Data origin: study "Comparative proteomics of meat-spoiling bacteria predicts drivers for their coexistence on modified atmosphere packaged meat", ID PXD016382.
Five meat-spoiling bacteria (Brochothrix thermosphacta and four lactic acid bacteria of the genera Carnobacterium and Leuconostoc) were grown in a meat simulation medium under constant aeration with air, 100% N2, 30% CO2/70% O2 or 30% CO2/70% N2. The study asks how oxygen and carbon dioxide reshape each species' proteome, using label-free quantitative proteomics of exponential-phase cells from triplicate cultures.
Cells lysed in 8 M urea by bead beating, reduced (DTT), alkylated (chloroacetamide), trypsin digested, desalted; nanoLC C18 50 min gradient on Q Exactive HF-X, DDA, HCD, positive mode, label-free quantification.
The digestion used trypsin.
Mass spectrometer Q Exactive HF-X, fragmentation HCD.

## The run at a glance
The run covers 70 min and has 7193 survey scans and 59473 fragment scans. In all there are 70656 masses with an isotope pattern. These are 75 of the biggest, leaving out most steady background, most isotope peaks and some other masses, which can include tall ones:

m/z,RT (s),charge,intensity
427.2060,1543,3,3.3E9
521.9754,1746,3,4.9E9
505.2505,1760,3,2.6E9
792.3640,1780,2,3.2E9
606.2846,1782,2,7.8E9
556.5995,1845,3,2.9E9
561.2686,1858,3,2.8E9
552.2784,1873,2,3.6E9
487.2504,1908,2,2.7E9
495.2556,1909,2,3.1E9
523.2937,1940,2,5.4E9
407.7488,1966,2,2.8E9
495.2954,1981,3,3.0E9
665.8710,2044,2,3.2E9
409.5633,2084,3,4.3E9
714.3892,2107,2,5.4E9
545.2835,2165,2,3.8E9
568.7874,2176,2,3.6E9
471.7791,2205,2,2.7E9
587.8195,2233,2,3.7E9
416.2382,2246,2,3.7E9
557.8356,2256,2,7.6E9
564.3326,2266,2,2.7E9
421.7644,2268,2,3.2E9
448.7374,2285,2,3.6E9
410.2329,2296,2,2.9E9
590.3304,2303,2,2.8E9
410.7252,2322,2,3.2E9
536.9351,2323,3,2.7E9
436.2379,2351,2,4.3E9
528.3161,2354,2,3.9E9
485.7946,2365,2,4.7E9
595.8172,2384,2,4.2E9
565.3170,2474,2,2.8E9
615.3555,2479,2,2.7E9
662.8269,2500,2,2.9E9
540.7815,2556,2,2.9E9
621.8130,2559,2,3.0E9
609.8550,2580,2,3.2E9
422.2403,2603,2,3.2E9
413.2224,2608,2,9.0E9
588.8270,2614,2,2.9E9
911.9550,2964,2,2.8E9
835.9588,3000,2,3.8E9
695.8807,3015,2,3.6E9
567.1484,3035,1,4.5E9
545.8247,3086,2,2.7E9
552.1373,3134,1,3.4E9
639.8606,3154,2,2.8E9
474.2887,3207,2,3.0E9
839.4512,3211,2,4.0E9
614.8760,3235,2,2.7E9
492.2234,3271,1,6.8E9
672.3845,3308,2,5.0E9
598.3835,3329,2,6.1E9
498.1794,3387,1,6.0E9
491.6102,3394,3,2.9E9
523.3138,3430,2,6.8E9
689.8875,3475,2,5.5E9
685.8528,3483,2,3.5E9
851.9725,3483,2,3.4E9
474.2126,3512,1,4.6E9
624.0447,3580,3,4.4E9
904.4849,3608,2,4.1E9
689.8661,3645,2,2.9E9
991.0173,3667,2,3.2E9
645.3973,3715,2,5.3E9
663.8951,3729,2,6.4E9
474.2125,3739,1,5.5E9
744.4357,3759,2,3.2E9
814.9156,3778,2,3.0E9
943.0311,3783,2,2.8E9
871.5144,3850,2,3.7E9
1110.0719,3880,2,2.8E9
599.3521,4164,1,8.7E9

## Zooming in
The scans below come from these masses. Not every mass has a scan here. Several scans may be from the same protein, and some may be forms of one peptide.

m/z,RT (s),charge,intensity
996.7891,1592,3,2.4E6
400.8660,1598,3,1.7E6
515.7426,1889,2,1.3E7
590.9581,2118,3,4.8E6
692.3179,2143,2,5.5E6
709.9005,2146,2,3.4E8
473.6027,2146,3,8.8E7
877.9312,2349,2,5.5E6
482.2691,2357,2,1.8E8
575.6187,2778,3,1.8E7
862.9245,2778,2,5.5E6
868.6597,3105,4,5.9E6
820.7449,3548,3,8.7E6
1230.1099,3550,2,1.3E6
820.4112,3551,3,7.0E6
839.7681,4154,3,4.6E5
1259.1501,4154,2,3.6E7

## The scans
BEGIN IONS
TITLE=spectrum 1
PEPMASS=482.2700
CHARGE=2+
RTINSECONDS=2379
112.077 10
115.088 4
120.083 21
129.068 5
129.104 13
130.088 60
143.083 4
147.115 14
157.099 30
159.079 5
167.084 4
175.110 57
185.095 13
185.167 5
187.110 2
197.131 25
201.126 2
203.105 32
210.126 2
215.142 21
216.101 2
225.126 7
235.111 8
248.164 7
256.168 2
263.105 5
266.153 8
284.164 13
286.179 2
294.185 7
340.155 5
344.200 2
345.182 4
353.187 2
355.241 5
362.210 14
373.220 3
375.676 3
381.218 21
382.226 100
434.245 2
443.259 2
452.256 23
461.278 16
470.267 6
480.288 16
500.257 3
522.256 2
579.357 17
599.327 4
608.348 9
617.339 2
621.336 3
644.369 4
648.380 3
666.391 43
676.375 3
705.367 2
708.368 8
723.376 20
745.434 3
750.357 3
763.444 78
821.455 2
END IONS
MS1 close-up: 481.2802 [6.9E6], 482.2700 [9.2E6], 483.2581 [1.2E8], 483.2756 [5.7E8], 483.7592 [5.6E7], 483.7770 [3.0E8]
Peptide: AALSVDM[+15.9949]LK
Conf.: probable, 90%
Also possible: none
Assigned peaks:
  147.115 y1
  621.336 y5
  708.368 y6
  821.455 y7
  143.083 b2
  256.168 b3
  129.104 y1-H2O
  130.088 y1-NH3
  644.369 y6-CH4SO
  115.088 a2

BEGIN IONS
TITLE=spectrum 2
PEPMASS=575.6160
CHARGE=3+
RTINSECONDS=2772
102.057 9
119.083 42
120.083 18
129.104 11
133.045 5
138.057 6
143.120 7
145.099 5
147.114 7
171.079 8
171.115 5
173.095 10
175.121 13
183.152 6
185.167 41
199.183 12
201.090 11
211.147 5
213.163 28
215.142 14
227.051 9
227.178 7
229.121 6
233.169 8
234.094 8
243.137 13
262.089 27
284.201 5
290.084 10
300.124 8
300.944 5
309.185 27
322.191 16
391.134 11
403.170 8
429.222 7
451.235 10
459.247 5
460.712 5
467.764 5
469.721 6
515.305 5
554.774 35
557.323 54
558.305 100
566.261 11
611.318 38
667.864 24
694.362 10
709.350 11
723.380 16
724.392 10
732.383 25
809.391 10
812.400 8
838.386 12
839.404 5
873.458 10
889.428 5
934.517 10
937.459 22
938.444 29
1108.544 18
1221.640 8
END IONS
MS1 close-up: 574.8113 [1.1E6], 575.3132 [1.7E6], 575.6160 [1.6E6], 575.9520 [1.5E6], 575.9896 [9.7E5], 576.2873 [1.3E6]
Peptide: TC[+57.0215]ELLGIEDKDEFR
Conf.: confident, 99%
Also possible: none
Assigned peaks:
  175.121 y1
  322.191 y2
  451.235 y3
  566.261 y4
  694.362 y5
  809.391 y6
  469.721 y7^2
  1108.544 y9
  554.774 y9^2
  611.318 y10^2
  667.864 y11^2
  732.383 y12^2
  812.400 y13^2
  262.089 b2
  391.134 b3
  460.712 y7-H2O^2
  723.380 y12-H2O^2
  234.094 a2
  284.201 int LLG
  403.170 int C[+57.0215]EL
  102.057 Imm-E
  120.083 Imm-F
  133.045 Imm-C(cam)

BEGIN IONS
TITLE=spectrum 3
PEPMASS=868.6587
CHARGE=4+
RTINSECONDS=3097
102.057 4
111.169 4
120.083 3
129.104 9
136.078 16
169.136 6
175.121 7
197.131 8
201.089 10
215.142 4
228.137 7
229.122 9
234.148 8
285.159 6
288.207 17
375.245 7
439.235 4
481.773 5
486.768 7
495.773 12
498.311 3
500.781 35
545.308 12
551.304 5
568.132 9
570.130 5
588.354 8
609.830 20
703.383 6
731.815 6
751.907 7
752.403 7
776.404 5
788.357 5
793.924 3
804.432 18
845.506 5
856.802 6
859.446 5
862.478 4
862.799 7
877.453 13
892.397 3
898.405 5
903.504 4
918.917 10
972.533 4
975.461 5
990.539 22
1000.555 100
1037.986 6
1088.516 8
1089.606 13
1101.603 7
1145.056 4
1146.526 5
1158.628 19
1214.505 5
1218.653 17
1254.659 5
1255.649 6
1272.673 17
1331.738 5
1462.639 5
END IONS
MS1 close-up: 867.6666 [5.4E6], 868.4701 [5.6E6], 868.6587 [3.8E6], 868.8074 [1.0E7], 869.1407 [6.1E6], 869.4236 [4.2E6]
Peptide: QGVSPEMYYQLTGTTEEDLHKQM[+15.9949]EADADIR
Conf.: possible, 60%
Also possible: none
Assigned peaks:
  175.121 y1
  288.207 y2
  1037.986 y18^2
  1088.516 y19^2
  1145.056 y20^2
  285.159 b3
  892.397 b8
  102.057 Imm-E
  136.078 Imm-Y
Probably co-isolated: AGLKQYDTIVEINGTPVTDNVSLR/3 at m/z 868.47, with b5 498.311, y5 588.354, y6 703.383, b7 776.404, y7 804.432, b8 877.453, y8 903.504, b9 990.539, y9 1000.555, b10 1089.606, y10 1101.603, y11 1158.628, b11 1218.653, y12 1272.673, b12 1331.738

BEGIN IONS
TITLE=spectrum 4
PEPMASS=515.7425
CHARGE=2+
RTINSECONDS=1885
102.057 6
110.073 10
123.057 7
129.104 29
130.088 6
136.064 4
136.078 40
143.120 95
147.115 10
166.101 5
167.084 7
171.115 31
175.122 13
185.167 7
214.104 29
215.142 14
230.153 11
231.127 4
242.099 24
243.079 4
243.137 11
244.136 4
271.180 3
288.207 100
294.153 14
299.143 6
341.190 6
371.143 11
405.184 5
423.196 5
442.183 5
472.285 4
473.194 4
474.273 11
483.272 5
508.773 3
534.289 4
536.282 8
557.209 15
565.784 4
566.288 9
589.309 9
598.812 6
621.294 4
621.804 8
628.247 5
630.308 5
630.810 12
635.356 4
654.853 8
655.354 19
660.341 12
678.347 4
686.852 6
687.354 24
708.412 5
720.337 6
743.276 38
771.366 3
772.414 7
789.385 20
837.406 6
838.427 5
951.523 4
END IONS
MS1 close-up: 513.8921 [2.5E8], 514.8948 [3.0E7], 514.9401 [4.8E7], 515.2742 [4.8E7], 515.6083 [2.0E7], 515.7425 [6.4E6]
Peptide: QME[-18.0106]ADADIR
Conf.: unlikely, 30%
Also possible: none
Assigned peaks:
  175.122 y1
  288.207 y2
  474.273 y4
  660.341 y6
  371.143 b3
  442.183 b4
  557.209 b5
  628.247 b6
  743.276 b7
  271.180 y2-NH3
  242.099 b2-H2O

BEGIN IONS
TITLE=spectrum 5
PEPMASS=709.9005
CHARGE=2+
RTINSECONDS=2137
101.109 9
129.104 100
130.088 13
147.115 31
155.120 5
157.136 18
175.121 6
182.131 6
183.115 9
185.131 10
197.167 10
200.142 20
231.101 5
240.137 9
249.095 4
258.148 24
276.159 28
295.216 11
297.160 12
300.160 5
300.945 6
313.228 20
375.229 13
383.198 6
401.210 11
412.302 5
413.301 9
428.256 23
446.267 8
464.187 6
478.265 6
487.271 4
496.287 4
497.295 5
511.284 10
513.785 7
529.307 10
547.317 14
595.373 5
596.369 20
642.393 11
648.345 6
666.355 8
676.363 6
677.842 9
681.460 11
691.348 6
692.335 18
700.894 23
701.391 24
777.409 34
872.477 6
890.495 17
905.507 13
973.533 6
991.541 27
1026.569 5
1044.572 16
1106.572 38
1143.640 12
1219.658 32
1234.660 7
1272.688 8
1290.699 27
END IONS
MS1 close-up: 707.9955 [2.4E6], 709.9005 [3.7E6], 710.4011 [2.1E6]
Peptide: KAIDTITETAVEK
Conf.: confident, 99%
Also possible: none
Assigned peaks:
  147.115 y1
  276.159 y2
  375.229 y3
  446.267 y4
  547.317 y5
  676.363 y6
  777.409 y7
  890.495 y8
  991.541 y9
  1106.572 y10
  1219.658 y11
  1290.699 y12
  200.142 b2
  313.228 b3
  428.256 b4
  529.307 b5
  642.393 b6
  872.477 b8
  973.533 b9
  487.271 b9^2
  1044.572 b10
  1143.640 b11
  1272.688 b12
  129.104 y1-H2O
  130.088 y1-NH3
  258.148 y2-H2O
  182.131 b2-H2O
  183.115 b2-NH3
  295.216 b3-H2O
  478.265 b9-H2O^2
  1026.569 b10-H2O
  513.785 b10-H2O^2
  101.109 a1
  700.894 precursor-H2O^2
  701.391 precursor-NH3^2
  157.136 int AI-CO
  185.131 int AI
  231.101 int TE
  300.160 int AID
  401.210 int AIDT

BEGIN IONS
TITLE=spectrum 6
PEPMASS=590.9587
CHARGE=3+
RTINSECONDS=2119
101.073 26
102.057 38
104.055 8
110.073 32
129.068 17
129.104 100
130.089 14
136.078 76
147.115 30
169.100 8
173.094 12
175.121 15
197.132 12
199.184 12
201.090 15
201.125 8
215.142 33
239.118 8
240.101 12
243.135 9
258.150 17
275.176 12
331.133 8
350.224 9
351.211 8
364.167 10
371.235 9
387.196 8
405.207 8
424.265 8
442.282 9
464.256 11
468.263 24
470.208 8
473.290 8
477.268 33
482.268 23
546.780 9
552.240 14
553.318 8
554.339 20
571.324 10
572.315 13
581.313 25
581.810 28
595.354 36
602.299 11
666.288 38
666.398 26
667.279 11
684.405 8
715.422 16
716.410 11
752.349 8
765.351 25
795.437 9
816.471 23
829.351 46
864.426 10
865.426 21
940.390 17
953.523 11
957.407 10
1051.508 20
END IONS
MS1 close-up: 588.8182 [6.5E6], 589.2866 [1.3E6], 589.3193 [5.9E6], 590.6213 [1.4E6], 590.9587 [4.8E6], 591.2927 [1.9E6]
Peptide: EIKELAEQYNM[+15.9949]EEK selected as M+1
Conf.: confident, 99%
Also possible: none
Assigned peaks:
  147.115 y1
  405.207 y3
  552.240 y4
  666.288 y5
  829.351 y6
  957.407 y7
  243.135 b2
  371.235 b3
  684.405 b6
  129.104 y1-H2O
  130.089 y1-NH3
  258.150 y2-H2O
  387.196 y3-H2O
  765.351 y6-CH4SO
  940.390 y7-NH3
  470.208 y7-H2O^2
  482.268 b4-H2O
  595.354 b5-H2O
  666.398 b6-H2O
  795.437 b7-H2O
  102.057 a1
  215.142 a2
  101.073 Imm-Q
  104.055 Imm-M
  136.078 Imm-Y

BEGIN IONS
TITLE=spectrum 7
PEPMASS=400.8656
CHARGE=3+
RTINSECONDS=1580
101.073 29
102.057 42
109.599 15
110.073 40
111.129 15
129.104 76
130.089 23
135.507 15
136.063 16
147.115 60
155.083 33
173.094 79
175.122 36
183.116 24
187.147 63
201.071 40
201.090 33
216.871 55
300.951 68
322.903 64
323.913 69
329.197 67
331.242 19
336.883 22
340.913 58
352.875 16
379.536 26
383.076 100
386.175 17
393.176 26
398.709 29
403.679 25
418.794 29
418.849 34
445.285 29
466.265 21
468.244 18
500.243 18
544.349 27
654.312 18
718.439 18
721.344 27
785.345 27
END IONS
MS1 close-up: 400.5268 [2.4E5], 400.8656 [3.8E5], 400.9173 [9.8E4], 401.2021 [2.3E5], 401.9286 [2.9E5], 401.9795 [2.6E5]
Peptide: no reliable match

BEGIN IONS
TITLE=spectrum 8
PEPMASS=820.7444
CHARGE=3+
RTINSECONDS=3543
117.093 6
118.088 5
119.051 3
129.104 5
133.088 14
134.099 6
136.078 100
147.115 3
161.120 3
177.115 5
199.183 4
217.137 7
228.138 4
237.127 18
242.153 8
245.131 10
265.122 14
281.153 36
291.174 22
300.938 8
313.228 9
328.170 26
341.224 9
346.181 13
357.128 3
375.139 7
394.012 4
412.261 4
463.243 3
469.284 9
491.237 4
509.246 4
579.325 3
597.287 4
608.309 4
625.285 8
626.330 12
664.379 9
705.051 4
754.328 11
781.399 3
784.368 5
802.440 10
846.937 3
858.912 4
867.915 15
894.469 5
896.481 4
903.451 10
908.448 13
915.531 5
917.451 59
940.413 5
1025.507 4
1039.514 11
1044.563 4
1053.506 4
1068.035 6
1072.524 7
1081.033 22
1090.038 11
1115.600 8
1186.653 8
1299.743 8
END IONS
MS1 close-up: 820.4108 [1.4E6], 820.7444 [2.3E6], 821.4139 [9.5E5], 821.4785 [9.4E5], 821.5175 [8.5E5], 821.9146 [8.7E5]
Peptide: EMNLHEWIENNRPAVPFTYV selected as M+1
Conf.: probable, 90%
Also possible: none
Assigned peaks:
  118.088 y1
  281.153 y2
  626.330 y5
  375.139 b3
  625.285 b5
  754.328 b6
  940.413 b7
  1053.506 b8
  867.915 b14^2
  917.451 b15^2
  1039.514 b17^2
  1090.038 b18^2
  357.128 b3-H2O
  858.912 b14-H2O^2
  908.448 b15-H2O^2
  1081.033 b18-H2O^2
  597.287 a5
  1025.507 a8
  217.137 int PF-CO
  228.138 int NL
  237.127 int TY-CO
  245.131 int PF
  265.122 int TY
  328.170 int PFT-H2O
  346.181 int PFT
  509.246 int PFTY
  136.078 Imm-Y

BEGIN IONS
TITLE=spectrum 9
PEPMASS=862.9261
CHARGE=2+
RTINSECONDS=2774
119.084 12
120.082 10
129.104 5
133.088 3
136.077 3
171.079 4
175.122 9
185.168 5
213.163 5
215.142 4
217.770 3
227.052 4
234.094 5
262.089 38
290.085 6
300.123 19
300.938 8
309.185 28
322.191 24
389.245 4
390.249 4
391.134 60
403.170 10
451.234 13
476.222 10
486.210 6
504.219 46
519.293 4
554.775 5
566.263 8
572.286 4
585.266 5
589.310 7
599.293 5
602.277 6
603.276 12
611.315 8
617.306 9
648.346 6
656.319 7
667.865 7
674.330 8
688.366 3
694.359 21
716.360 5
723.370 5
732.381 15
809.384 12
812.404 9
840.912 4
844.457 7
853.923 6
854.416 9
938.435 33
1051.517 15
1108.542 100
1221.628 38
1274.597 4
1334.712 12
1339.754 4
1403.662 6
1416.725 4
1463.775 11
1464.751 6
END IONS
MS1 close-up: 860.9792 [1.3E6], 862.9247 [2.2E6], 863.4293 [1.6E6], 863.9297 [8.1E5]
The same neutral mass as scan 2, at another charge and at about the same time. The peaks in common include scan 2's y5, y6, y9, y9^2, y10^2, y11^2, y12^2 and y13^2.
Peptide: TC[+57.0215]ELLGIEDKDEFR
Conf.: confident, 99%
Also possible: none
Assigned peaks:
  175.122 y1
  322.191 y2
  451.234 y3
  566.263 y4
  694.359 y5
  809.384 y6
  938.435 y7
  1051.517 y8
  1108.542 y9
  554.775 y9^2
  1221.628 y10
  611.315 y10^2
  1334.712 y11
  667.865 y11^2
  1463.775 y12
  732.381 y12^2
  812.404 y13^2
  262.089 b2
  391.134 b3
  504.219 b4
  617.306 b5
  674.330 b6
  1274.597 b11
  1403.662 b12
  723.370 y12-H2O^2
  486.210 b4-H2O
  599.293 b5-H2O
  656.319 b6-H2O
  234.094 a2
  476.222 a4
  589.310 a5
  853.923 precursor-H2O^2
  854.416 precursor-NH3^2
  290.085 int C[+57.0215]E
  403.170 int C[+57.0215]EL
  120.082 Imm-F

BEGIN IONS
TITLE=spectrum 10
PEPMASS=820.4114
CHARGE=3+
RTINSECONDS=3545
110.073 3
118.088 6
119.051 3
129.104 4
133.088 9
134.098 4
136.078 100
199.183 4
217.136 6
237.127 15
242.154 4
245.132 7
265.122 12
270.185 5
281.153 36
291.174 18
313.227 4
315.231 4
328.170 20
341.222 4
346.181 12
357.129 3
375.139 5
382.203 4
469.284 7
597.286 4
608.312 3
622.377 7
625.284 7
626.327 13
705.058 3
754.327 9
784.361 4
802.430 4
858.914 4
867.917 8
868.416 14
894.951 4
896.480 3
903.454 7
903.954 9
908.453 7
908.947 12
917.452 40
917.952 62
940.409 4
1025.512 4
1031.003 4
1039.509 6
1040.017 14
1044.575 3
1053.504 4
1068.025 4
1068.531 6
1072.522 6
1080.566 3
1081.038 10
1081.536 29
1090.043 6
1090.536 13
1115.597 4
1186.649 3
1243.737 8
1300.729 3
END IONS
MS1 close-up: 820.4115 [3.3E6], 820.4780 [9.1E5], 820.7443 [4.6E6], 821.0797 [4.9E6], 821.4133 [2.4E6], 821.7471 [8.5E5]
Peptide: EMNLHEWIENNRPAVPFTYV
Conf.: probable, 90%
Also possible: none
Assigned peaks:
  118.088 y1
  281.153 y2
  382.203 y3
  626.327 y5
  375.139 b3
  625.284 b5
  754.327 b6
  940.409 b7
  1053.504 b8
  867.917 b14^2
  917.452 b15^2
  1039.509 b17^2
  1090.043 b18^2
  608.312 y5-H2O
  357.129 b3-H2O
  858.914 b14-H2O^2
  908.453 b15-H2O^2
  908.947 b15-NH3^2
  1031.003 b17-NH3^2
  1081.038 b18-H2O^2
  1081.536 b18-NH3^2
  597.286 a5
  217.136 int PF-CO
  237.127 int TY-CO
  245.132 int PF
  265.122 int TY
  328.170 int PFT-H2O
  346.181 int PFT
  110.073 Imm-H
  136.078 Imm-Y
  868.416 b14^2 13C
  917.952 b15^2 13C
  1040.017 b17^2 13C
  1090.536 b18^2 13C
Probably co-isolated: LAGVLAAELGEDVALAK/2 at m/z 820.48, with b3 242.154, b4 341.222, y10 1044.575, y12 1186.649

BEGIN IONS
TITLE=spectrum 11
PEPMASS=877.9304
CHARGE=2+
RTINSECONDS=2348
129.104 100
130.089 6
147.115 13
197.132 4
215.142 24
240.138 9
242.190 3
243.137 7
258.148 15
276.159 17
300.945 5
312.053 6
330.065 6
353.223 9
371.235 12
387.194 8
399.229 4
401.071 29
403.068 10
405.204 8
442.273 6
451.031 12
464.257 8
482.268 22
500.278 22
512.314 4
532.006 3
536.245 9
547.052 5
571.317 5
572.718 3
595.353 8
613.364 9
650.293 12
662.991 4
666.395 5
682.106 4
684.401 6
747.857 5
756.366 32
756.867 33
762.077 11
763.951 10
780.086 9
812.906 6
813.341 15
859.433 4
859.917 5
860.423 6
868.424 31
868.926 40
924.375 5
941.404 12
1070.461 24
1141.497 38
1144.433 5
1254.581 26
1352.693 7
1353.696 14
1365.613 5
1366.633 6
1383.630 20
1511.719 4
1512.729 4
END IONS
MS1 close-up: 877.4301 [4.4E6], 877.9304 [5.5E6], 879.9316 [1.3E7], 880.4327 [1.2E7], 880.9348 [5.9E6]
Peptide: EIKELAEQYNMEEK selected as M+1
Conf.: confident, 99%
Also possible: none
Assigned peaks:
  147.115 y1
  276.159 y2
  405.204 y3
  536.245 y4
  650.293 y5
  1070.461 y8
  1141.497 y9
  1254.581 y10
  1383.630 y11
  1511.719 y12
  756.366 y12^2
  812.906 y13^2
  243.137 b2
  371.235 b3
  500.278 b4
  613.364 b5
  684.401 b6
  129.104 y1-H2O
  130.089 y1-NH3
  258.148 y2-H2O
  387.194 y3-H2O
  1365.613 y11-H2O
  747.857 y12-NH3^2
  353.223 b3-H2O
  482.268 b4-H2O
  595.353 b5-H2O
  666.395 b6-H2O
  215.142 a2
  868.424 precursor-H2O^2
  868.926 precursor-NH3^2
  242.190 int IK
  442.273 int KELA
  756.867 y12^2 13C
  1512.729 y12 13C

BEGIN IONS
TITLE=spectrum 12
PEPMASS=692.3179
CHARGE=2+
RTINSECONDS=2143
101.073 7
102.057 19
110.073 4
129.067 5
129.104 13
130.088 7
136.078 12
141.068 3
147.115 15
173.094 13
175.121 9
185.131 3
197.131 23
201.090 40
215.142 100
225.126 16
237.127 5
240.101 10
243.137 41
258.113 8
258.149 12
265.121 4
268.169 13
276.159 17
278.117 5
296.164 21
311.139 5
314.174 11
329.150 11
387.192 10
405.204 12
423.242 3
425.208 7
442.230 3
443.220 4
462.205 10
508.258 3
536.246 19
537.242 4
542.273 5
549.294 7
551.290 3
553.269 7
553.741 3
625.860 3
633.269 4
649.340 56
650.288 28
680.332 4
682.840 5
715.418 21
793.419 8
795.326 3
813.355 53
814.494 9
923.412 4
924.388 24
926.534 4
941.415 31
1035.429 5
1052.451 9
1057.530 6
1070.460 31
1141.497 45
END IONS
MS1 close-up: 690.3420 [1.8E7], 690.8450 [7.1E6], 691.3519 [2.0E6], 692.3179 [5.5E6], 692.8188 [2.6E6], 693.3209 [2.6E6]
Peptide: ELAEQYNMEEK
Conf.: confident, 99%
Also possible: none
Assigned peaks:
  147.115 y1
  276.159 y2
  405.204 y3
  536.246 y4
  650.288 y5
  813.355 y6
  941.415 y7
  1070.460 y8
  1141.497 y9
  243.137 b2
  314.174 b3
  443.220 b4
  129.104 y1-H2O
  130.088 y1-NH3
  258.149 y2-H2O
  387.192 y3-H2O
  633.269 y5-NH3
  923.412 y7-H2O
  924.388 y7-NH3
  462.205 y7-H2O^2
  1052.451 y8-H2O
  225.126 b2-H2O
  296.164 b3-H2O
  425.208 b4-H2O
  553.269 b5-H2O
  102.057 a1
  215.142 a2
  173.094 int AE-CO
  185.131 int LA
  201.090 int AE
  240.101 int EQ-H2O
  258.113 int EQ
  278.117 int YN
  311.139 int AEQ-H2O
  329.150 int AEQ
  101.073 Imm-Q
  136.078 Imm-Y

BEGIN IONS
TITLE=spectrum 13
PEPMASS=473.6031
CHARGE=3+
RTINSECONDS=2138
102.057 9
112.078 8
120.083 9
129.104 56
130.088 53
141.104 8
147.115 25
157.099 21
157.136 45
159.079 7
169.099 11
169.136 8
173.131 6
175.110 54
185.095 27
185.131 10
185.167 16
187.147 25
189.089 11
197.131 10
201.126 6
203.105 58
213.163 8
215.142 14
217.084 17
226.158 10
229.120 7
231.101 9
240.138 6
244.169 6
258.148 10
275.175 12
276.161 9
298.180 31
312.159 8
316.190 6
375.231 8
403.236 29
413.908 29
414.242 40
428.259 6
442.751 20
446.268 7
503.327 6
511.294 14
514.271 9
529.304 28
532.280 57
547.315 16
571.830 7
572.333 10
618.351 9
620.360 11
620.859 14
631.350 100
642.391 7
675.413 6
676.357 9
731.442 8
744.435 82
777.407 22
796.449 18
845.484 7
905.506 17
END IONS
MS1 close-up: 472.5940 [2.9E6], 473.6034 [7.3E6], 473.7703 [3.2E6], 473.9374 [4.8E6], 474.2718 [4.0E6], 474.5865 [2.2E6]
Same neutral mass as scan 5, in a different charge state and at about the same time. Recurring here: that scan's b6, y1, y2, y3, y4, y5, y6 and y7.
Peptide: KAIDTITETAVEK
Conf.: confident, 99%
Also possible: none
Assigned peaks:
  147.115 y1
  276.161 y2
  375.231 y3
  446.268 y4
  547.315 y5
  676.357 y6
  777.407 y7
  428.259 b4
  529.304 b5
  642.391 b6
  129.104 y1-H2O
  130.088 y1-NH3
  258.148 y2-H2O
  511.294 b5-H2O
  514.271 b10-NH3^2
  102.057 Imm-E

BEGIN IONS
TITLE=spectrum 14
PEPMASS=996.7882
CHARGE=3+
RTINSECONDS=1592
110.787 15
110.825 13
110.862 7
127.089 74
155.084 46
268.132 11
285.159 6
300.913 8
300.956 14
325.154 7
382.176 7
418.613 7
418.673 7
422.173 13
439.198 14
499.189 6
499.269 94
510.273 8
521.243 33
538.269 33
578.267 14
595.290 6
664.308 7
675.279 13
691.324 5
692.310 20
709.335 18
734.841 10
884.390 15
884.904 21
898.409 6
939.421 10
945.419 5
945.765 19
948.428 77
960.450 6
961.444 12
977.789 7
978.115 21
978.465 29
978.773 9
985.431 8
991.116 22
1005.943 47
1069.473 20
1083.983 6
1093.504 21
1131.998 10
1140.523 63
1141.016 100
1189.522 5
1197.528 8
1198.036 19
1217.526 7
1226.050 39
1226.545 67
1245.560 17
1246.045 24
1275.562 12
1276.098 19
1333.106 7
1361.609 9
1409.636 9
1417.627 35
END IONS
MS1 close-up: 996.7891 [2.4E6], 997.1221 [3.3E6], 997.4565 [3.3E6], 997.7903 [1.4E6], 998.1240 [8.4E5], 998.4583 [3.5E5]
Peptide: unknown

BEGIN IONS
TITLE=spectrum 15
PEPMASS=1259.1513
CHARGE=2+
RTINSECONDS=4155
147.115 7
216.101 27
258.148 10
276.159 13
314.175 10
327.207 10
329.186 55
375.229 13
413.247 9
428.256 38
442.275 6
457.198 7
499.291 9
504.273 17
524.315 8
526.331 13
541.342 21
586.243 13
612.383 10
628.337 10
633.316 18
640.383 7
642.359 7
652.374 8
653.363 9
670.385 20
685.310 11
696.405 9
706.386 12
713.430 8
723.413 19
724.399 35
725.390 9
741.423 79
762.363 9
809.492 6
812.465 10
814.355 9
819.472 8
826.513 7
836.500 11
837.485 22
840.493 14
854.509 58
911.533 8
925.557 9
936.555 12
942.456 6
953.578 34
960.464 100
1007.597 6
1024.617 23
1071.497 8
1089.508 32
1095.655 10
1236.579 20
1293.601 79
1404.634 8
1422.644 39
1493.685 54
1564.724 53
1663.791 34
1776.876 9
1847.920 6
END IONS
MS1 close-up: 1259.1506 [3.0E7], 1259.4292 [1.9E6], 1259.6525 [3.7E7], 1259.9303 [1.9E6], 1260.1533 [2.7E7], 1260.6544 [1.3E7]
Peptide: TNLVLEAIVAAEGFEPTEEEVEK
Conf.: confident, 99%
Also possible: none
Assigned peaks:
  147.115 y1
  276.159 y2
  375.229 y3
  504.273 y4
  633.316 y5
  762.363 y6
  960.464 y8
  1089.508 y9
  1236.579 y10
  1293.601 y11
  1422.644 y12
  1493.685 y13
  1564.724 y14
  1663.791 y15
  1776.876 y16
  1847.920 y17
  216.101 b2
  329.186 b3
  428.256 b4
  541.342 b5
  670.385 b6
  741.423 b7
  854.509 b8
  953.578 b9
  1024.617 b10
  1095.655 b11
  258.148 y2-H2O
  942.456 y8-H2O
  1071.497 y9-H2O
  1404.634 y12-H2O
  524.315 b5-NH3
  652.374 b6-H2O
  653.363 b6-NH3
  723.413 b7-H2O
  724.399 b7-NH3
  836.500 b8-H2O
  837.485 b8-NH3
  936.555 b9-NH3
  1007.597 b10-NH3
  713.430 a7
  826.513 a8
  314.175 int LEA
  327.207 int NLV
  413.247 int VLEA
  457.198 int EPTE
  586.243 int PTEEE
  685.310 int PTEEEV

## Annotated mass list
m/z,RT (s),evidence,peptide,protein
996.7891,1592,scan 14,not assigned,-
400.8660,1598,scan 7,not assigned,-
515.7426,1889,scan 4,QME[-18.0106]ADADIR (only a guess),"tig, if the peptide is right"
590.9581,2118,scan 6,EIKELAEQYNM[+15.9949]EEK selected as M+1,tig
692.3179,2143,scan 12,ELAEQYNMEEK,tig
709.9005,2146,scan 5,KAIDTITETAVEK,tig
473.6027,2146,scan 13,KAIDTITETAVEK,tig
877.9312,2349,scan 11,EIKELAEQYNMEEK selected as M+1,tig
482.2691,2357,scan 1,AALSVDM[+15.9949]LK,tig
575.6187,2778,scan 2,TC[+57.0215]ELLGIEDKDEFR,Uncharacterized protein (A0A2R7ZU83)
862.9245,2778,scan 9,TC[+57.0215]ELLGIEDKDEFR,Uncharacterized protein (A0A2R7ZU83)
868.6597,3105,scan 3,QGVSPEMYYQLTGTTEEDLHKQM[+15.9949]EADADIR (uncertain),"tig, if the peptide is right"
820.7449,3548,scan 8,EMNLHEWIENNRPAVPFTYV selected as M+1,Uncharacterized protein (A0A2R7ZU83)
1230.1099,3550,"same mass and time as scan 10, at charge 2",EMNLHEWIENNRPAVPFTYV,Uncharacterized protein (A0A2R7ZU83)
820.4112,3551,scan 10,EMNLHEWIENNRPAVPFTYV,Uncharacterized protein (A0A2R7ZU83)
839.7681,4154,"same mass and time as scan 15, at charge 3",TNLVLEAIVAAEGFEPTEEEVEK,tig
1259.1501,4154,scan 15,TNLVLEAIVAAEGFEPTEEEVEK,tig

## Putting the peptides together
- Scans 1, 5, 6, 11, 12, 13 and 15: 5 peptides of Trigger factor (tig, A0A4R9CHU2). These scans cover residues 359-395, 399-407 and 414-426 of its 426 residues. Scans 3 and 4 may belong here too.
- Scans 2, 8, 9 and 10: 2 peptides of Uncharacterized protein (CKN69_03965, A0A2R7ZU83). These scans cover residues 25-38 and 78-97 of its 97 residues.